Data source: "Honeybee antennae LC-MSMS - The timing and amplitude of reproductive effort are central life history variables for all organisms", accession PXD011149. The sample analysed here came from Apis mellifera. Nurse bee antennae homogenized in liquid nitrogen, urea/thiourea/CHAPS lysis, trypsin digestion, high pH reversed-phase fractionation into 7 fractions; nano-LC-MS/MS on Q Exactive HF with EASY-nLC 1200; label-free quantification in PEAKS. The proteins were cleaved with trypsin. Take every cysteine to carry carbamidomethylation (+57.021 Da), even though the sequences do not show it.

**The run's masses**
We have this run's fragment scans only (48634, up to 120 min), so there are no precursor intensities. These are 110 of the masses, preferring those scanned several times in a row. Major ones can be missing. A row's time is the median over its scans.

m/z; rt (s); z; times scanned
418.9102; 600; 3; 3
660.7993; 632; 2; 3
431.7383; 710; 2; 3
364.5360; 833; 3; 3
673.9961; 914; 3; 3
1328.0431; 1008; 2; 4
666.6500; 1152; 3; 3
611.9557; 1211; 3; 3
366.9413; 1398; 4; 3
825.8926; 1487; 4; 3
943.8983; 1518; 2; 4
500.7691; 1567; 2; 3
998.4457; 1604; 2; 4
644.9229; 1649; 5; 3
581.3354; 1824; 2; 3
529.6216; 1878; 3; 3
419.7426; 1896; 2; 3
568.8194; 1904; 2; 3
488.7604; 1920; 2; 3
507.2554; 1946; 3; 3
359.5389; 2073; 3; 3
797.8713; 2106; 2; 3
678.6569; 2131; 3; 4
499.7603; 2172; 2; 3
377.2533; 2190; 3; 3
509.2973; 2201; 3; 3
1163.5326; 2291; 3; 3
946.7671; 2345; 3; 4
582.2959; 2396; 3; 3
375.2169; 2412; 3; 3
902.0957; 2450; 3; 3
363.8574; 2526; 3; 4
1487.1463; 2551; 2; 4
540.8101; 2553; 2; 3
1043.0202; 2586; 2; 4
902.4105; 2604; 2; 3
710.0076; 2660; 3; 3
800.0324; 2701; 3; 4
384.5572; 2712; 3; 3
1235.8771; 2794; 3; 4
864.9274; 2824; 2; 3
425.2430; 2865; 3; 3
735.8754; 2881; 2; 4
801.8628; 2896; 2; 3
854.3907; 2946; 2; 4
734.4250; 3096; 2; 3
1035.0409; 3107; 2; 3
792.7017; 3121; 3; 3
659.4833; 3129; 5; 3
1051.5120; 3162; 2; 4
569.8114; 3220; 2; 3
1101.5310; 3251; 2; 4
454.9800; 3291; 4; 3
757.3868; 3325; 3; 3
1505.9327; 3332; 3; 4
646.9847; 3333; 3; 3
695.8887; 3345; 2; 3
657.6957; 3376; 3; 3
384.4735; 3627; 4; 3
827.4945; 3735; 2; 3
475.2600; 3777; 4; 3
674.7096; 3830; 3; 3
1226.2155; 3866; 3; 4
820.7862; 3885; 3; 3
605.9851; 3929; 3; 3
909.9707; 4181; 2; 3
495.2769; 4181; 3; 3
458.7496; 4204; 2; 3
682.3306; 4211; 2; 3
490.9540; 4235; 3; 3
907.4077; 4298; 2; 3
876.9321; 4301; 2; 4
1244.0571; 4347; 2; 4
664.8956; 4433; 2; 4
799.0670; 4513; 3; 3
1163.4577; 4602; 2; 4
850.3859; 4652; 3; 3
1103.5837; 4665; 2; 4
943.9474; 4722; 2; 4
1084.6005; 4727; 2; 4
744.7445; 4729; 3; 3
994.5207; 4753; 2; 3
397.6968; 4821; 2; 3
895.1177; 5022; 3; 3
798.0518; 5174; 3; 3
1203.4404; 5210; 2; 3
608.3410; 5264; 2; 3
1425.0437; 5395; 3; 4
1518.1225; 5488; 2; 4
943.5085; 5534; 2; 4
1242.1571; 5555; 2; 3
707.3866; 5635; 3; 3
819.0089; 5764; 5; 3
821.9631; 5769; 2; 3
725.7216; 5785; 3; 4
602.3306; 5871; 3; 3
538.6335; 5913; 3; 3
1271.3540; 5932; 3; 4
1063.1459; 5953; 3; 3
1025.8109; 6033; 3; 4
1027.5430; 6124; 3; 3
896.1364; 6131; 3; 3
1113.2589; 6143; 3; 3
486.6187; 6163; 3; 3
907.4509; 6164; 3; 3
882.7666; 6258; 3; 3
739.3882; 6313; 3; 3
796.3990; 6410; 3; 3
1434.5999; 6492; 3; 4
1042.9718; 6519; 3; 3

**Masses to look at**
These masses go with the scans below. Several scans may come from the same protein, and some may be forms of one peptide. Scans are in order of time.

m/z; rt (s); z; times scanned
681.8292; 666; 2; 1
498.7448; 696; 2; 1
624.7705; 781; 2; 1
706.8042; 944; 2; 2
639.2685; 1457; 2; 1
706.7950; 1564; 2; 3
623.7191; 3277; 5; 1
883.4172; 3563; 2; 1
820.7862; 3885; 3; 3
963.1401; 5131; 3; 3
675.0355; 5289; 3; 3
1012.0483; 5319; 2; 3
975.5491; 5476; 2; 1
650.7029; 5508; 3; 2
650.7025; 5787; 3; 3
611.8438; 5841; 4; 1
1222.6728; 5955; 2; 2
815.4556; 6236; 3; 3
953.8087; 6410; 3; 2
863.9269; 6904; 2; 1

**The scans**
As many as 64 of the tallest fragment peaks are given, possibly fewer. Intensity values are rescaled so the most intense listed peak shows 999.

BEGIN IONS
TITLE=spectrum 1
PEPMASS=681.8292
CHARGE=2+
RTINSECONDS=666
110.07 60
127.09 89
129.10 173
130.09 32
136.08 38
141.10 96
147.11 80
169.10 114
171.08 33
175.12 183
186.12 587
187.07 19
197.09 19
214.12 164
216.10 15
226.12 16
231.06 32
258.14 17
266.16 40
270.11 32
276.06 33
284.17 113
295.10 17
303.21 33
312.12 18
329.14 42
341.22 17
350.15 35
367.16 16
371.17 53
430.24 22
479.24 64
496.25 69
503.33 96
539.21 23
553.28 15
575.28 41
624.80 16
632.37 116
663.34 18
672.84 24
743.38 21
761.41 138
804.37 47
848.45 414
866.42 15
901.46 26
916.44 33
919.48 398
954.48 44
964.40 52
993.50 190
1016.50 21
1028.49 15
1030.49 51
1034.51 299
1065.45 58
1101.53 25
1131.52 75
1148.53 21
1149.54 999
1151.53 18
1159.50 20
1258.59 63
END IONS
Best hit: NVDDASEESLKR (99%)
Source protein: a variant or close relative of Troponin I (TpnH, Q3B709)
Interpreted peaks:
| m/z | ion |
|---|---|
| 175.12 | y1 |
| 186.12 | a2 |
| 187.07 | internal DA |
| 197.09 | b2-NH3 |
| 214.12 | b2 |
| 231.06 | internal DD |
| 303.21 | y2 |
| 312.12 | b3-NH3 |
| 329.14 | b3 |
| 503.33 | y4 |
| 575.28 | y10²⁺ |
| 624.80 | y11²⁺ |
| 632.37 | y5 |
| 761.41 | y6 |
| 848.45 | y7 |
| 919.48 | y8 |
| 1016.50 | y9-H2O |
| 1034.51 | y9 |
| 1131.52 | y10-H2O |
| 1149.54 | y10 |

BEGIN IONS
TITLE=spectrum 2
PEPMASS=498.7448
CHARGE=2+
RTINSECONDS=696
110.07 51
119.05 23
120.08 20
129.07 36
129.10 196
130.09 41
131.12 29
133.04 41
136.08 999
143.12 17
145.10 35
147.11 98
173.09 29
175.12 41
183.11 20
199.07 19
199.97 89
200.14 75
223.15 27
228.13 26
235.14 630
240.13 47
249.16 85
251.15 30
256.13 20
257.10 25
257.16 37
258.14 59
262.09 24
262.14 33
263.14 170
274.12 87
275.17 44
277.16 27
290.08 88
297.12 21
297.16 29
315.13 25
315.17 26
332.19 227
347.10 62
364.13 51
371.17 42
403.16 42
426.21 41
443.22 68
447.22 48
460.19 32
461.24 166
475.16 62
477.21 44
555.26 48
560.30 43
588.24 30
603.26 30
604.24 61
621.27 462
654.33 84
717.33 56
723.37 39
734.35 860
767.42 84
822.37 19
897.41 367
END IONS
Best hit: VYLCEGQK (99%)
Source protein: Troponin I (TpnH, Q3B709)
Interpreted peaks:
| m/z | ion |
|---|---|
| 129.10 | y1-H2O |
| 130.09 | y1-NH3 |
| 133.04 | imm C(cam) |
| 136.08 | imm Y |
| 147.11 | y1 |
| 235.14 | a2 |
| 249.16 | internal YL-CO |
| 257.16 | y2-H2O |
| 258.14 | y2-NH3 |
| 262.09 | internal CE-CO |
| 263.14 | b2 |
| 274.12 | internal LC |
| 275.17 | y2 |
| 277.16 | internal YL |
| 290.08 | internal CE |
| 297.12 | internal EGQ-H2O |
| 315.13 | internal EGQ |
| 315.17 | y3-NH3 |
| 332.19 | y3 |
| 347.10 | internal CEG |
| 403.16 | internal LCE |
| 443.22 | y4-H2O |
| 460.19 | internal LCEG |
| 461.24 | y4 |
| 475.16 | internal CEGQ |
| 603.26 | y5-H2O |
| 604.24 | y5-NH3 |
| 621.27 | y5 |
| 717.33 | y6-NH3 |
| 734.35 | y6 |
| 897.41 | y7 |

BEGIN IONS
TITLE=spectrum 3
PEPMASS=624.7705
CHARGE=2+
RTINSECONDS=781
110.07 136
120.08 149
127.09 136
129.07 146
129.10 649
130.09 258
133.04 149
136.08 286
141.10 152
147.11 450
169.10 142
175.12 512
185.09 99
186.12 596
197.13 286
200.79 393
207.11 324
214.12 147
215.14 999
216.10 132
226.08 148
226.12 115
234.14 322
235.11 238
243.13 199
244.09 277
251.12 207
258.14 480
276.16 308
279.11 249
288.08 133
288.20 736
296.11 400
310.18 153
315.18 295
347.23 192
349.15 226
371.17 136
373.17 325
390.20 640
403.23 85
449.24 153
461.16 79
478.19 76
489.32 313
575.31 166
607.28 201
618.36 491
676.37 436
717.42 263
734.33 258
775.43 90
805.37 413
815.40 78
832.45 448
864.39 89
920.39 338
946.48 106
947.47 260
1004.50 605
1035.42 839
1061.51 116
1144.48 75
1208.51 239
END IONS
Best hit: NVDDASEDDLR (99%)
Source protein: Troponin I (TpnH, Q3B709)
Interpreted peaks:
| m/z | ion |
|---|---|
| 175.12 | y1 |
| 186.12 | a2 |
| 214.12 | b2 |
| 288.20 | y2 |
| 403.23 | y3 |
| 734.33 | y6 |
| 805.37 | y7 |
| 920.39 | y8 |
| 1035.42 | y9 |
Probable second peptide in the scan: EIGDDVESVKR, charge 2, m/z 623.82; its peaks: b2 243.13, y4 489.32, y5 618.36, y6 717.42, y7 832.45, y9 1004.50

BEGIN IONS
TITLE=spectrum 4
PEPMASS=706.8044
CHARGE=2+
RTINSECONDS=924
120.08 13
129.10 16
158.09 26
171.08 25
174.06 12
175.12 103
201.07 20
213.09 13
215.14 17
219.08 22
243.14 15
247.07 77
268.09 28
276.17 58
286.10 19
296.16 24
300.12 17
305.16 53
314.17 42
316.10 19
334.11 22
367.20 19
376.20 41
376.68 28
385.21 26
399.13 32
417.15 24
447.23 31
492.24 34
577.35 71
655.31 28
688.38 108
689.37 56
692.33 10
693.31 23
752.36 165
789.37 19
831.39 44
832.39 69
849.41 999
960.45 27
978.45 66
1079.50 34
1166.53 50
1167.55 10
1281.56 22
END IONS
Best hit: MDSTEPPYSETR (99%)
Source protein: a variant or close relative of Elongation factor 1-alpha (P19039)
Interpreted peaks:
| m/z | ion |
|---|---|
| 158.09 | y1-NH3 |
| 175.12 | y1 |
| 219.08 | a2 |
| 247.07 | b2 |
| 276.17 | y2 |
| 316.10 | b3-H2O |
| 334.11 | b3 |
| 376.68 | y6²⁺ |
| 417.15 | b4-H2O |
| 492.24 | y4 |
| 655.31 | y5 |
| 752.36 | y6 |
| 831.39 | y7-H2O |
| 832.39 | y7-NH3 |
| 849.41 | y7 |
| 978.45 | y8 |
| 1079.50 | y9 |
| 1166.53 | y10 |
| 1281.56 | y11 |

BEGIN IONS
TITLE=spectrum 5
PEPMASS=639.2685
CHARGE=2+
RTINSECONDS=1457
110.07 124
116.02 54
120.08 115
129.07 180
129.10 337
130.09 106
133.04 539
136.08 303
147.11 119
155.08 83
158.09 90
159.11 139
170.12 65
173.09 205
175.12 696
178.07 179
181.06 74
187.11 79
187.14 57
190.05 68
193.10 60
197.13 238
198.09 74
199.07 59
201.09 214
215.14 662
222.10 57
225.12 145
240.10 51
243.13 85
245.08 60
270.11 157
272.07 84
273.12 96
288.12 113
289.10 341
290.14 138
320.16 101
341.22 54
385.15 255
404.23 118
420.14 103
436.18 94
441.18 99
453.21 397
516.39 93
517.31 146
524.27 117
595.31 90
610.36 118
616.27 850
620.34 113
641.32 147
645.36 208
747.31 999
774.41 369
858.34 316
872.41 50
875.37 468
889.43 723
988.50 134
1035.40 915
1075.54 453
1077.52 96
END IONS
Best hit: EICQMYYDR (99%)
Source protein: Troponin I (TpnH, Q3B709)
Interpreted peaks:
| m/z | ion |
|---|---|
| 133.04 | imm C(cam) |
| 136.08 | imm Y |
| 158.09 | y1-NH3 |
| 175.12 | y1 |
| 215.14 | a2 |
| 225.12 | b2-H2O |
| 243.13 | b2 |
| 273.12 | y2-NH3 |
| 289.10 | internal CQ |
| 290.14 | y2 |
| 385.15 | b3-H2O |
| 420.14 | internal CQM |
| 436.18 | y3-NH3 |
| 453.21 | y3 |
| 616.27 | y4 |
| 747.31 | y5 |
| 858.34 | y6-NH3 |
| 875.37 | y6 |
| 1035.40 | y7 |

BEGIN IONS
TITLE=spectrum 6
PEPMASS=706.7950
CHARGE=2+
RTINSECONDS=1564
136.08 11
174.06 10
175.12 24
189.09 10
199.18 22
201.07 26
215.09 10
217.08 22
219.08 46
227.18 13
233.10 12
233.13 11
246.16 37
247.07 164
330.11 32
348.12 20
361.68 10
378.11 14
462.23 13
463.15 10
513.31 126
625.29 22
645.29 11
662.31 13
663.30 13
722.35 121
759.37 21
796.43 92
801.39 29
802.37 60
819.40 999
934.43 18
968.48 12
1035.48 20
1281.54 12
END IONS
Best hit: MDMTDPPYSEAR (99%)
Source protein: Elongation factor 1-alpha (P19039)
Interpreted peaks:
| m/z | ion |
|---|---|
| 136.08 | imm Y |
| 175.12 | y1 |
| 189.09 | internal TD-CO |
| 215.09 | internal MT-H2O |
| 217.08 | internal TD |
| 219.08 | a2 |
| 233.10 | internal MT |
| 246.16 | y2 |
| 247.07 | b2 |
| 361.68 | y6²⁺ |
| 378.11 | b3 |
| 462.23 | y4 |
| 463.15 | internal DMTD |
| 625.29 | y5 |
| 645.29 | internal PPYSEA |
| 722.35 | y6 |
| 801.39 | y7-H2O |
| 802.37 | y7-NH3 |
| 819.40 | y7 |
| 934.43 | y8 |
| 1035.48 | y9 |
| 1281.54 | y11 |

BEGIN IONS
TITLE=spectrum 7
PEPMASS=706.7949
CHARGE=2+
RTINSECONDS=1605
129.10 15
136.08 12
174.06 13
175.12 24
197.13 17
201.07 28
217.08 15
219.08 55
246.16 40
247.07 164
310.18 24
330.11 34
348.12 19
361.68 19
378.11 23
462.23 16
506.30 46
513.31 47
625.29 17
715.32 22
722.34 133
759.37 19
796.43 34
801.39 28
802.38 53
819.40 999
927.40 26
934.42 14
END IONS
The same precursor as scan 6. Shared peaks include scan 6's y1, y2, y4, y5, y6, y6²⁺, y7 and y8.
Best hit: MDMTDPPYSEAR (99%)
Source protein: Elongation factor 1-alpha (P19039)
Interpreted peaks:
| m/z | ion |
|---|---|
| 136.08 | imm Y |
| 175.12 | y1 |
| 217.08 | internal TD |
| 219.08 | a2 |
| 246.16 | y2 |
| 247.07 | b2 |
| 330.11 | internal DMT-H2O |
| 348.12 | internal DMT |
| 361.68 | y6²⁺ |
| 378.11 | b3 |
| 462.23 | y4 |
| 625.29 | y5 |
| 722.34 | y6 |
| 801.39 | y7-H2O |
| 802.38 | y7-NH3 |
| 819.40 | y7 |
| 934.42 | y8 |

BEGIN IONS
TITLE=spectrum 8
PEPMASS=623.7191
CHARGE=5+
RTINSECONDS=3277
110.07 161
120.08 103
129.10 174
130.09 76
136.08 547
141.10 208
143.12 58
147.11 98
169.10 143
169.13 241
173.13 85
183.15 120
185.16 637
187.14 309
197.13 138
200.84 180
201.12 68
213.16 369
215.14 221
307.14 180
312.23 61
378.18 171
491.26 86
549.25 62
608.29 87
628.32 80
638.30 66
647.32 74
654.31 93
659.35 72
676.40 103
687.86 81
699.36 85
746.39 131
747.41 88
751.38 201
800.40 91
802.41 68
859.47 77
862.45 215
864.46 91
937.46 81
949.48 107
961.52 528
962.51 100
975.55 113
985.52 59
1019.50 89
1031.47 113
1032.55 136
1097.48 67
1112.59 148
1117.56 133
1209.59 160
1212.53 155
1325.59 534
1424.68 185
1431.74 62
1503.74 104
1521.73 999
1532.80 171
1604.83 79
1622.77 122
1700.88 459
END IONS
Best hit: VIVLNHPGQISNGYTPVLDCHTAHIACK (99%)
Source protein: Elongation factor 1-alpha (P19039)
Interpreted peaks:
| m/z | ion |
|---|---|
| 110.07 | imm H |
| 129.10 | y1-H2O |
| 130.09 | y1-NH3 |
| 136.08 | imm Y |
| 147.11 | y1 |
| 169.13 | internal PV-CO |
| 173.13 | internal IS-CO |
| 185.16 | a2 |
| 197.13 | internal PV |
| 201.12 | internal IS |
| 213.16 | b2 |
| 307.14 | y2 |
| 312.23 | b3 |
| 378.18 | y3 |
| 491.26 | y4 |
| 549.25 | y9²⁺ |
| 628.32 | y5 |
| 676.40 | b6 |
| 699.36 | y6 |
| 800.40 | y7 |
| 937.46 | y8 |
| 1097.48 | y9 |
| 1212.53 | y10 |
| 1325.59 | y11 |
| 1424.68 | y12 |
| 1503.74 | y13-H2O |
| 1521.73 | y13 |
| 1622.77 | y14 |

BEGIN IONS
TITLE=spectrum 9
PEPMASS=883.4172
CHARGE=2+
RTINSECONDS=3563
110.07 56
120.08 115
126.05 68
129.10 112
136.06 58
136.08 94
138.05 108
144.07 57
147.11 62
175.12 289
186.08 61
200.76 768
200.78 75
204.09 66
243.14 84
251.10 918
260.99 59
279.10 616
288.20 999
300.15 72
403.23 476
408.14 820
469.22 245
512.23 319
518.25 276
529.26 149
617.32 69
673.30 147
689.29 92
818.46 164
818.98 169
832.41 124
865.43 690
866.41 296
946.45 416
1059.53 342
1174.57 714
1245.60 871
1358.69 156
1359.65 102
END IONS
Best hit: DYEIADLNSQVN(deam)DLR (99%)
Source protein: Troponin I (TpnH, Q3B709)
Interpreted peaks:
| m/z | ion |
|---|---|
| 136.08 | imm Y |
| 175.12 | y1 |
| 243.14 | internal EI |
| 251.10 | a2 |
| 279.10 | b2 |
| 288.20 | y2 |
| 300.15 | internal IAD |
| 403.23 | y3 |
| 408.14 | b3 |
| 518.25 | y4 |
| 617.32 | y5 |
| 832.41 | y7 |
| 946.45 | y8 |
| 1059.53 | y9 |
| 1174.57 | y10 |
| 1245.60 | y11 |
| 1358.69 | y12 |

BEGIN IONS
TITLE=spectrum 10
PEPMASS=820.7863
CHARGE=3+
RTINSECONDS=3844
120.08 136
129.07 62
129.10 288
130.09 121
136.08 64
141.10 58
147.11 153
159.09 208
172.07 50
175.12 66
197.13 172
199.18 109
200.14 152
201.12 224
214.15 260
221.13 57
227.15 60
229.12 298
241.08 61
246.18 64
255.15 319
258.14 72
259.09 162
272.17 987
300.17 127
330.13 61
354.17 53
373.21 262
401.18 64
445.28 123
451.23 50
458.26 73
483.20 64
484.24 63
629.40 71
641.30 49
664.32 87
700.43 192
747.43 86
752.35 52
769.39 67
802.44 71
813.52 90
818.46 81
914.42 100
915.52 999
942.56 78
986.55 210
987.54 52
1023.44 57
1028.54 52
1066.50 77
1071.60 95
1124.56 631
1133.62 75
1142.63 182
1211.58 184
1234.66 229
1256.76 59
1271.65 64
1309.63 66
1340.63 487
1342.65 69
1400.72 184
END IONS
Best hit: VETGVLKPGM(ox)VVTFAPAGLTTEVK (90%)
Source protein: a variant or close relative of Elongation factor 1-alpha (P19039)
Interpreted peaks:
| m/z | ion |
|---|---|
| 120.08 | imm F |
| 129.10 | y1-H2O |
| 130.09 | y1-NH3 |
| 147.11 | y1 |
| 201.12 | a2 |
| 229.12 | b2 |
| 246.18 | y2 |
| 258.14 | internal TGV |
| 401.18 | internal PGM(ox)V |
| 458.26 | y9²⁺ |
| 747.43 | y7 |
| 818.46 | y8 |
| 915.52 | y9 |
| 986.55 | y10 |
| 1028.54 | b10 |
| 1133.62 | y11 |
| 1234.66 | y12 |
Probable second peptide in the scan: WIESPLSYYQPEK, charge 2, m/z 820.41; its peaks: b2 300.17, y3 373.21, y7 914.42, y9 1124.56, y11 1340.63

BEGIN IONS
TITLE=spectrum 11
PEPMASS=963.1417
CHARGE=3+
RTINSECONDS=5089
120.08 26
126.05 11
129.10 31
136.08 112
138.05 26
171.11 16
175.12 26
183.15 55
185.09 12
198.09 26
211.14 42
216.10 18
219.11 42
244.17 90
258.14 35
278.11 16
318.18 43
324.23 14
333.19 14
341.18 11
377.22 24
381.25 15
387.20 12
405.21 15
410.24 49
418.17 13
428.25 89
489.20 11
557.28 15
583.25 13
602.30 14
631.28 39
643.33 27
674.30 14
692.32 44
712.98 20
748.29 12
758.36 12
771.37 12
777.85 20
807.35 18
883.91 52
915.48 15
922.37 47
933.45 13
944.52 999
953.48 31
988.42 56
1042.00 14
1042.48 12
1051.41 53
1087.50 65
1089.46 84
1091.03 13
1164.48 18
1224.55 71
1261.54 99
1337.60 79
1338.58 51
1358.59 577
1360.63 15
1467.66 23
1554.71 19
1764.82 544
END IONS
Best hit: IGYNTASVAFVPISGWHGDNMLEPSPK (90%)
Source protein: Elongation factor 1-alpha (P19039)
Interpreted peaks:
| m/z | ion |
|---|---|
| 120.08 | imm F |
| 129.10 | y1-H2O |
| 136.08 | imm Y |
| 171.11 | b2 |
| 244.17 | y2 |
| 258.14 | internal ASV |
| 318.18 | internal VAF |
| 405.21 | internal SVAF |
| 410.24 | y4-H2O |
| 428.25 | y4 |
| 557.28 | y5 |
| 602.30 | b6-H2O |
| 777.85 | y14²⁺ |
| 1087.50 | y10 |
| 1091.03 | y20²⁺ |
| 1224.55 | y11 |
| 1467.66 | y13 |
| 1554.71 | y14 |
| 1764.82 | y16 |

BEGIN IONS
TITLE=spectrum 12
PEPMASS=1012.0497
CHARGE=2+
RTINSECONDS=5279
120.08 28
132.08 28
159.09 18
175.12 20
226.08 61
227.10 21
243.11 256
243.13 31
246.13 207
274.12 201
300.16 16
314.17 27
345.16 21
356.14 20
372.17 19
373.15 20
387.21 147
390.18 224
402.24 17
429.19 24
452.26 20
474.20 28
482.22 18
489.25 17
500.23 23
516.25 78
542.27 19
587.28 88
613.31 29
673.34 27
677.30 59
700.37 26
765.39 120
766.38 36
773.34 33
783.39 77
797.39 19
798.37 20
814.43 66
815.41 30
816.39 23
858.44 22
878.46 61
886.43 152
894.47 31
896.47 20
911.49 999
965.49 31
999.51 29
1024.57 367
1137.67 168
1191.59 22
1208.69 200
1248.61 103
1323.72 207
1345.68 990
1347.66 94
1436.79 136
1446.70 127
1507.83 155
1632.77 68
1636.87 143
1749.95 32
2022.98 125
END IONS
Best hit: CLIEALDAILPPTRPTDK (99%)
Source protein: a variant or close relative of Elongation factor 1-alpha (P19039)
Interpreted peaks:
| m/z | ion |
|---|---|
| 243.13 | internal IE |
| 246.13 | a2 |
| 274.12 | b2 |
| 300.16 | internal ALD |
| 314.17 | internal IEA |
| 387.21 | b3 |
| 452.26 | internal PPTR |
| 516.25 | b4 |
| 587.28 | b5 |
| 700.37 | b6 |
| 797.39 | b7-H2O |
| 814.43 | y7 |
| 886.43 | b8 |
| 894.47 | y8-NH3 |
| 911.49 | y8 |
| 999.51 | b9 |
| 1024.57 | y9 |
| 1137.67 | y10 |
| 1208.69 | y11 |
| 1323.72 | y12 |
| 1436.79 | y13 |
| 1507.83 | y14 |
| 1636.87 | y15 |
| 1749.95 | y16 |

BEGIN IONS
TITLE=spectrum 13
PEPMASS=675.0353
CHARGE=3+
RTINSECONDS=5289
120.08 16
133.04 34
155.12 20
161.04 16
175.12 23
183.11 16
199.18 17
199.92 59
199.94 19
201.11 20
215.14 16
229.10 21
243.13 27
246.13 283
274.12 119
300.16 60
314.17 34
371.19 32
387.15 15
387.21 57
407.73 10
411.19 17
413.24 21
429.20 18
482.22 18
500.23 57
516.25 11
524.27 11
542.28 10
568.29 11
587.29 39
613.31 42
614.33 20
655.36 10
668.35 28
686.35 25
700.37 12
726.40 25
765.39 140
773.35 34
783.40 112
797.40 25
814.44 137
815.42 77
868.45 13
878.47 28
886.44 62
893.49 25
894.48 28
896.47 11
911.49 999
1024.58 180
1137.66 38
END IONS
Same neutral mass as scan 12, at another charge and at about the same time. The peaks in common include scan 12's b4, b5, b6, b8, y7, y8, y9 and y10.
Best hit: CLIEALDAILPPTRPTDK (99%)
Source protein: a variant or close relative of Elongation factor 1-alpha (P19039)
Interpreted peaks:
| m/z | ion |
|---|---|
| 133.04 | a1 |
| 215.14 | internal IE-CO |
| 243.13 | internal IE |
| 246.13 | a2 |
| 274.12 | b2 |
| 300.16 | y5-NH3²⁺ |
| 314.17 | internal IEA |
| 371.19 | internal ALDA |
| 387.21 | b3 |
| 407.73 | y7²⁺ |
| 413.24 | internal LDAI |
| 429.20 | internal EALD |
| 516.25 | b4 |
| 587.29 | b5 |
| 700.37 | b6 |
| 814.44 | y7 |
| 886.44 | b8 |
| 893.49 | y8-H2O |
| 894.48 | y8-NH3 |
| 911.49 | y8 |
| 1024.58 | y9 |
| 1137.66 | y10 |

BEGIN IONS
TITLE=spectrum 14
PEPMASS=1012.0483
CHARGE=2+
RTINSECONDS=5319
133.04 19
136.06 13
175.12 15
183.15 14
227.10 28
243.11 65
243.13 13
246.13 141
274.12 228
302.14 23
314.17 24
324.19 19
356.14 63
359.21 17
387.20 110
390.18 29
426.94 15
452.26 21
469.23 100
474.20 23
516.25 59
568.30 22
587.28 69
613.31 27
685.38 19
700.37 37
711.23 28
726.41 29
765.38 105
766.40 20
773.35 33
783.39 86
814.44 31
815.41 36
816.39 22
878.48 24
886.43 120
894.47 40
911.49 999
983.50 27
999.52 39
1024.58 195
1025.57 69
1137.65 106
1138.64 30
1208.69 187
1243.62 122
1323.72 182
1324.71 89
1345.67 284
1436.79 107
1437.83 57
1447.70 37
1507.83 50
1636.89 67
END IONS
The same neutral mass as scan 13, at another charge. Shared peaks include scan 13's b4, b5, b6, b8, y7, y8, y9 and y10.
Best hit: CLIEALDAILPPTRPTDK (99%)
Source protein: a variant or close relative of Elongation factor 1-alpha (P19039)
Interpreted peaks:
| m/z | ion |
|---|---|
| 133.04 | a1 |
| 243.13 | internal IE |
| 246.13 | a2 |
| 274.12 | b2 |
| 314.17 | internal IEA |
| 359.21 | a3 |
| 387.20 | b3 |
| 516.25 | b4 |
| 587.28 | b5 |
| 700.37 | b6 |
| 814.44 | y7 |
| 815.41 | b7 |
| 886.43 | b8 |
| 894.47 | y8-NH3 |
| 911.49 | y8 |
| 999.52 | b9 |
| 1024.58 | y9 |
| 1137.65 | y10 |
| 1208.69 | y11 |
| 1323.72 | y12 |
| 1436.79 | y13 |
| 1507.83 | y14 |
| 1636.89 | y15 |

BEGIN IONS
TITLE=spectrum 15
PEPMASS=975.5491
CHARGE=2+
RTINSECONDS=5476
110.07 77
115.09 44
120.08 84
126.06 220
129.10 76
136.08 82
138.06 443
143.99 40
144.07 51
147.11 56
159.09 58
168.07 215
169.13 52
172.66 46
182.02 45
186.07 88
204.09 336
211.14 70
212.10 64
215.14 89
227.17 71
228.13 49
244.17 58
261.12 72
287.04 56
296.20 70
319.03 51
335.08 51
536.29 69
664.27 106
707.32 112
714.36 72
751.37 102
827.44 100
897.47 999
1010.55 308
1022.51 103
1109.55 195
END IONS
Best hit: TLIEALDAILPPSRPTDK (90%)
Source protein: Elongation factor 1-alpha (P19039)
Interpreted peaks:
| m/z | ion |
|---|---|
| 129.10 | y1-H2O |
| 147.11 | y1 |
| 215.14 | b2 |
| 827.44 | b8 |
| 897.47 | y8 |
| 1010.55 | y9 |

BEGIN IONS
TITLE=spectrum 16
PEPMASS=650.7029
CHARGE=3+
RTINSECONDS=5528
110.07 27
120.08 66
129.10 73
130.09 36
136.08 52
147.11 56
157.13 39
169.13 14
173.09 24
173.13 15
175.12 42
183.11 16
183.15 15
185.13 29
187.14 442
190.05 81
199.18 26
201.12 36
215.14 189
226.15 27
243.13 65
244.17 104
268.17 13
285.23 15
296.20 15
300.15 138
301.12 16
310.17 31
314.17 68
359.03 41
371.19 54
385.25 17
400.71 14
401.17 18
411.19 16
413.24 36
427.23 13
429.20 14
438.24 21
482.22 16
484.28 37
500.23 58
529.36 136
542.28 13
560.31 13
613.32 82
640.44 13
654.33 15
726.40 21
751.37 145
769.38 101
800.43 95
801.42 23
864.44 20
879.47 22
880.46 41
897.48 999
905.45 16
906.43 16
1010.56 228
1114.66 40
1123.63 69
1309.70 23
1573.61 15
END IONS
Same neutral mass as scan 15, in a different charge state. The peaks in common include scan 15's b2, y1, y8 and y9.
Best hit: TLIEALDAILPPSRPTDK (90%)
Source protein: Elongation factor 1-alpha (P19039)
Interpreted peaks:
| m/z | ion |
|---|---|
| 129.10 | y1-H2O |
| 130.09 | y1-NH3 |
| 147.11 | y1 |
| 157.13 | internal AL-CO |
| 173.09 | y3-H2O²⁺ |
| 185.13 | internal AL |
| 187.14 | a2 |
| 215.14 | b2 |
| 243.13 | internal IE |
| 300.15 | internal ALD |
| 314.17 | internal IEA |
| 371.19 | internal ALDA |
| 400.71 | y7²⁺ |
| 413.24 | internal LDAI |
| 429.20 | internal EALD |
| 438.24 | internal PPSR |
| 800.43 | y7 |
| 879.47 | y8-H2O |
| 880.46 | y8-NH3 |
| 897.48 | y8 |
| 1010.56 | y9 |
| 1123.63 | y10 |
| 1309.70 | y12 |

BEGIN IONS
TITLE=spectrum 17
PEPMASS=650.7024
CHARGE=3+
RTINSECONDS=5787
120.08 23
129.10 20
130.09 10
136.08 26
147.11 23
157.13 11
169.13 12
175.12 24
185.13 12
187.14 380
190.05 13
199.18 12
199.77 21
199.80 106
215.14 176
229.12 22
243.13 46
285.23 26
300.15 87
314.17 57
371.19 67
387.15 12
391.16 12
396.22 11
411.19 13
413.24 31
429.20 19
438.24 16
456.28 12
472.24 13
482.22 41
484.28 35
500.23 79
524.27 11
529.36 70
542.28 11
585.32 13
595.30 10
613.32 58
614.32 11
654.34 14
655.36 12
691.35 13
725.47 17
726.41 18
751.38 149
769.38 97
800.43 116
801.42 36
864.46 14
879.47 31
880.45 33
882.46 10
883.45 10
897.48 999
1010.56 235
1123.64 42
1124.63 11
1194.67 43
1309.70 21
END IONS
The same precursor as scan 16, but 4 min later. The peaks in common include that scan's b2, y1, y7, y8, y9, y10 and y12.
Best hit: TLIEALDAILPPSRPTDK (90%)
Source protein: Elongation factor 1-alpha (P19039)
Interpreted peaks:
| m/z | ion |
|---|---|
| 129.10 | y1-H2O |
| 130.09 | y1-NH3 |
| 147.11 | y1 |
| 157.13 | internal AL-CO |
| 185.13 | internal AL |
| 187.14 | a2 |
| 215.14 | b2 |
| 229.12 | internal LD |
| 243.13 | internal IE |
| 300.15 | internal ALD |
| 314.17 | internal IEA |
| 371.19 | internal ALDA |
| 413.24 | internal LDAI |
| 429.20 | internal EALD |
| 438.24 | internal PPSR |
| 655.36 | y12²⁺ |
| 800.43 | y7 |
| 879.47 | y8-H2O |
| 880.45 | y8-NH3 |
| 897.48 | y8 |
| 1010.56 | y9 |
| 1123.64 | y10 |
| 1194.67 | y11 |
| 1309.70 | y12 |

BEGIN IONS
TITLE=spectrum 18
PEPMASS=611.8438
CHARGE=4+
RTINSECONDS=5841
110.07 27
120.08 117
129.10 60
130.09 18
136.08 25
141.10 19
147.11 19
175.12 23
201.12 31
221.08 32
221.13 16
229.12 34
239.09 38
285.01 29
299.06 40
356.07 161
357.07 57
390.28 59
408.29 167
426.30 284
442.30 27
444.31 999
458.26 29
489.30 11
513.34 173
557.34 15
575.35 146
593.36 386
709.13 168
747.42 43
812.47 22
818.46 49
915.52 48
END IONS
Relative to scan 10, this peptide measures about 15.99 Da lighter. The peaks in common include that scan's b2, y1, y7, y8, y9 and y9²⁺.
Best hit: VETGVLKPGMVVTFAPAGLTTEVK (60%)
Source protein: a variant or close relative of Elongation factor 1-alpha (P19039), if the peptide is right
Interpreted peaks:
| m/z | ion |
|---|---|
| 120.08 | imm F |
| 129.10 | y1-H2O |
| 130.09 | y1-NH3 |
| 147.11 | y1 |
| 201.12 | a2 |
| 229.12 | b2 |
| 458.26 | y9²⁺ |
| 747.42 | y7 |
| 818.46 | y8 |
| 915.52 | y9 |

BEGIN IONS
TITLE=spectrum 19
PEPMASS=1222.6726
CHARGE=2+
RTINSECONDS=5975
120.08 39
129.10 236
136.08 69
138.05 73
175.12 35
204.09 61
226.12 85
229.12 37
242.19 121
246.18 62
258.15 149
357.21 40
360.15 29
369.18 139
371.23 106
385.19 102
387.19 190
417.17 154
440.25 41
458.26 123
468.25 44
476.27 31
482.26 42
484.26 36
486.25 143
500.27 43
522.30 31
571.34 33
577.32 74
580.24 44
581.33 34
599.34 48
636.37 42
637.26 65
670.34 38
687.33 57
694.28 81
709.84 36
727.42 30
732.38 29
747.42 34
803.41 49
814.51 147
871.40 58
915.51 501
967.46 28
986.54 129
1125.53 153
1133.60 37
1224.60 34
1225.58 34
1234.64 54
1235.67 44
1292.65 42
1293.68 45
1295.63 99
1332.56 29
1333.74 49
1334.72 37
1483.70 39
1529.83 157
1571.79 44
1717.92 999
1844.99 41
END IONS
Relative to scan 10, this peptide measures about 16.01 Da lighter. Shared peaks include scan 10's b2, y2, y7, y9, y10, y11 and y12.
Best hit: VETGVLKPGMVVTFAPAGLTTEVK (99%)
Source protein: a variant or close relative of Elongation factor 1-alpha (P19039)
Interpreted peaks:
| m/z | ion |
|---|---|
| 120.08 | imm F |
| 129.10 | y1-H2O |
| 226.12 | internal PAG |
| 229.12 | b2 |
| 242.19 | internal LK |
| 246.18 | y2 |
| 258.15 | internal TGV |
| 357.21 | y3-H2O |
| 369.18 | b4-H2O |
| 387.19 | b4 |
| 440.25 | internal PAGLT |
| 458.26 | y4-H2O |
| 468.25 | b5-H2O |
| 476.27 | y4 |
| 486.25 | b5 |
| 571.34 | a6 |
| 577.32 | y5 |
| 581.33 | b6-H2O |
| 599.34 | b6 |
| 727.42 | b7 |
| 747.42 | y7 |
| 915.51 | y9 |
| 986.54 | y10 |
| 1133.60 | y11 |
| 1234.64 | y12 |
| 1333.74 | y13 |
| 1529.83 | b15 |
| 1717.92 | y17 |

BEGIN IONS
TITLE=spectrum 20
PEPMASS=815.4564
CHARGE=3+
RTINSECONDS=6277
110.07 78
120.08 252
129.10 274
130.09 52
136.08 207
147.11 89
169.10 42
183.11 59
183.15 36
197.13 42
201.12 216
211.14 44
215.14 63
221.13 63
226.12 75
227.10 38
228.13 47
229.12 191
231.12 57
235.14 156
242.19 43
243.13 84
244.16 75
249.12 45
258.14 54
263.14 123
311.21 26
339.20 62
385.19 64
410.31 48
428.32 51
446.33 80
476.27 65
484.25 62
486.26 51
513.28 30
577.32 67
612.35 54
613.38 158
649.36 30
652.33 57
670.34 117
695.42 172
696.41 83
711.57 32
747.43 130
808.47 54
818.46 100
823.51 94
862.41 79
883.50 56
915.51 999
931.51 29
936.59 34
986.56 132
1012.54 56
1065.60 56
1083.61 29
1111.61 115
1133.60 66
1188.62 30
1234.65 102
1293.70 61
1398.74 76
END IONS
The same neutral mass as scan 19, in a different charge state, but 5 min later. Recurring here: scan 19's b5, y4, y5, y7, y9, y10, y11 and y12.
Best hit: VETGVLKPGMVVTFAPAGLTTEVK (99%)
Source protein: a variant or close relative of Elongation factor 1-alpha (P19039)
Interpreted peaks:
| m/z | ion |
|---|---|
| 120.08 | imm F |
| 129.10 | y1-H2O |
| 130.09 | y1-NH3 |
| 147.11 | y1 |
| 169.10 | internal AP |
| 197.13 | internal LT-H2O |
| 201.12 | a2 |
| 215.14 | internal LT |
| 221.13 | internal TF-CO |
| 226.12 | internal PAG |
| 229.12 | b2 |
| 242.19 | internal LK |
| 249.12 | internal TF |
| 258.14 | internal TGV |
| 339.20 | internal PAGL |
| 385.19 | internal PGMV |
| 476.27 | y4 |
| 486.26 | b5 |
| 577.32 | y5 |
| 747.43 | y7 |
| 818.46 | y8 |
| 915.51 | y9 |
| 986.56 | y10 |
| 1012.54 | b10 |
| 1111.61 | b11 |
| 1133.60 | y11 |
| 1234.65 | y12 |
| 1293.70 | b13-H2O |

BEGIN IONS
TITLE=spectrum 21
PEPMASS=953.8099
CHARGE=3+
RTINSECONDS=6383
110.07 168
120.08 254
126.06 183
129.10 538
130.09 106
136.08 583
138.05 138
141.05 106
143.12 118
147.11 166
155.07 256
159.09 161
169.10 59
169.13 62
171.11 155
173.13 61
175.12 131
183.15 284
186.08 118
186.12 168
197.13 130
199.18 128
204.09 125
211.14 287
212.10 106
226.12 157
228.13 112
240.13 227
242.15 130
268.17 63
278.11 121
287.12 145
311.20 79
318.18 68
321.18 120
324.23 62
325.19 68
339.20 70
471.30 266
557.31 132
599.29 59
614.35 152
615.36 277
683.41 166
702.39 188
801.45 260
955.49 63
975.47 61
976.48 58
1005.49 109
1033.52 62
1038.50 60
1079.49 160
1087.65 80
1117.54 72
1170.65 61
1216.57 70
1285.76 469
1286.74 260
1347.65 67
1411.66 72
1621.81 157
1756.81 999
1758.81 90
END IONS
Best hit: IGYNPAAVAFVPISGWHGDNMLEVSSK (60%)
Source protein: a variant or close relative of Elongation factor 1-alpha (P19039), if the peptide is right
Interpreted peaks:
| m/z | ion |
|---|---|
| 110.07 | imm H |
| 120.08 | imm F |
| 129.10 | y1-H2O |
| 130.09 | y1-NH3 |
| 136.08 | imm Y |
| 143.12 | a2 |
| 147.11 | y1 |
| 159.09 | imm W |
| 171.11 | b2 |
| 240.13 | internal PAA |
| 242.15 | internal AAV |
| 318.18 | internal VAF |
| 321.18 | y3 |
| 339.20 | internal PAAV |
| 557.31 | internal PAAVAF |
| 599.29 | b6-NH3 |
| 1079.49 | y10 |
| 1216.57 | y11 |
| 1756.81 | y16 |

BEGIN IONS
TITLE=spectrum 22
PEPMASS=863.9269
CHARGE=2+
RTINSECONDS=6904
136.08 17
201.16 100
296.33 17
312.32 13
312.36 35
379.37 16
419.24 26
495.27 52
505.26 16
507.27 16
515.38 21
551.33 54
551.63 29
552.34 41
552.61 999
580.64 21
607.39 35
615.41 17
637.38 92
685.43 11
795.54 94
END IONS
Best hit: unassigned

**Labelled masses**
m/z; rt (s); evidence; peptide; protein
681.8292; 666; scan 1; NVDDASEESLKR; a variant or close relative of TpnH
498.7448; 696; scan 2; VYLCEGQK; TpnH
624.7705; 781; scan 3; NVDDASEDDLR; TpnH
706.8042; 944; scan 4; MDSTEPPYSETR; a variant or close relative of Elongation factor 1-alpha (P19039)
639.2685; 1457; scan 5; EICQMYYDR; TpnH
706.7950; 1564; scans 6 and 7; MDMTDPPYSEAR; Elongation factor 1-alpha (P19039)
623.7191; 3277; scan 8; VIVLNHPGQISNGYTPVLDCHTAHIACK; Elongation factor 1-alpha (P19039)
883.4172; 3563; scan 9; DYEIADLNSQVN(deam)DLR; TpnH
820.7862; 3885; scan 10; VETGVLKPGM(ox)VVTFAPAGLTTEVK; a variant or close relative of Elongation factor 1-alpha (P19039)
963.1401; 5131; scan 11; IGYNTASVAFVPISGWHGDNMLEPSPK; Elongation factor 1-alpha (P19039)
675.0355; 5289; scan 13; CLIEALDAILPPTRPTDK; a variant or close relative of Elongation factor 1-alpha (P19039)
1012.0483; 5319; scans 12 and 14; CLIEALDAILPPTRPTDK; a variant or close relative of Elongation factor 1-alpha (P19039)
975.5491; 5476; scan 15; TLIEALDAILPPSRPTDK; Elongation factor 1-alpha (P19039)
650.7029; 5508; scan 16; TLIEALDAILPPSRPTDK; Elongation factor 1-alpha (P19039)
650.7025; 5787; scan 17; TLIEALDAILPPSRPTDK; Elongation factor 1-alpha (P19039)
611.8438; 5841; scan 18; VETGVLKPGMVVTFAPAGLTTEVK (uncertain); a variant or close relative of Elongation factor 1-alpha (P19039), if the peptide is right
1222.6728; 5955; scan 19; VETGVLKPGMVVTFAPAGLTTEVK; a variant or close relative of Elongation factor 1-alpha (P19039)
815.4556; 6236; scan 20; VETGVLKPGMVVTFAPAGLTTEVK; a variant or close relative of Elongation factor 1-alpha (P19039)
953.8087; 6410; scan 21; IGYNPAAVAFVPISGWHGDNMLEVSSK (uncertain); a variant or close relative of Elongation factor 1-alpha (P19039), if the peptide is right
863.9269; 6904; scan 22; unknown; -

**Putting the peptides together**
- Scans 1, 2, 3, 5 and 9: 5 peptides of Troponin I (TpnH, Q3B709) or of its close relatives.
- Scans 4, 6, 7, 8, 10, 11, 12, 13, 14, 15, 16, 17, 19 and 20: 7 peptides of Elongation factor 1-alpha (P19039) or of its close relatives. Scans 18 and 21 may belong here too.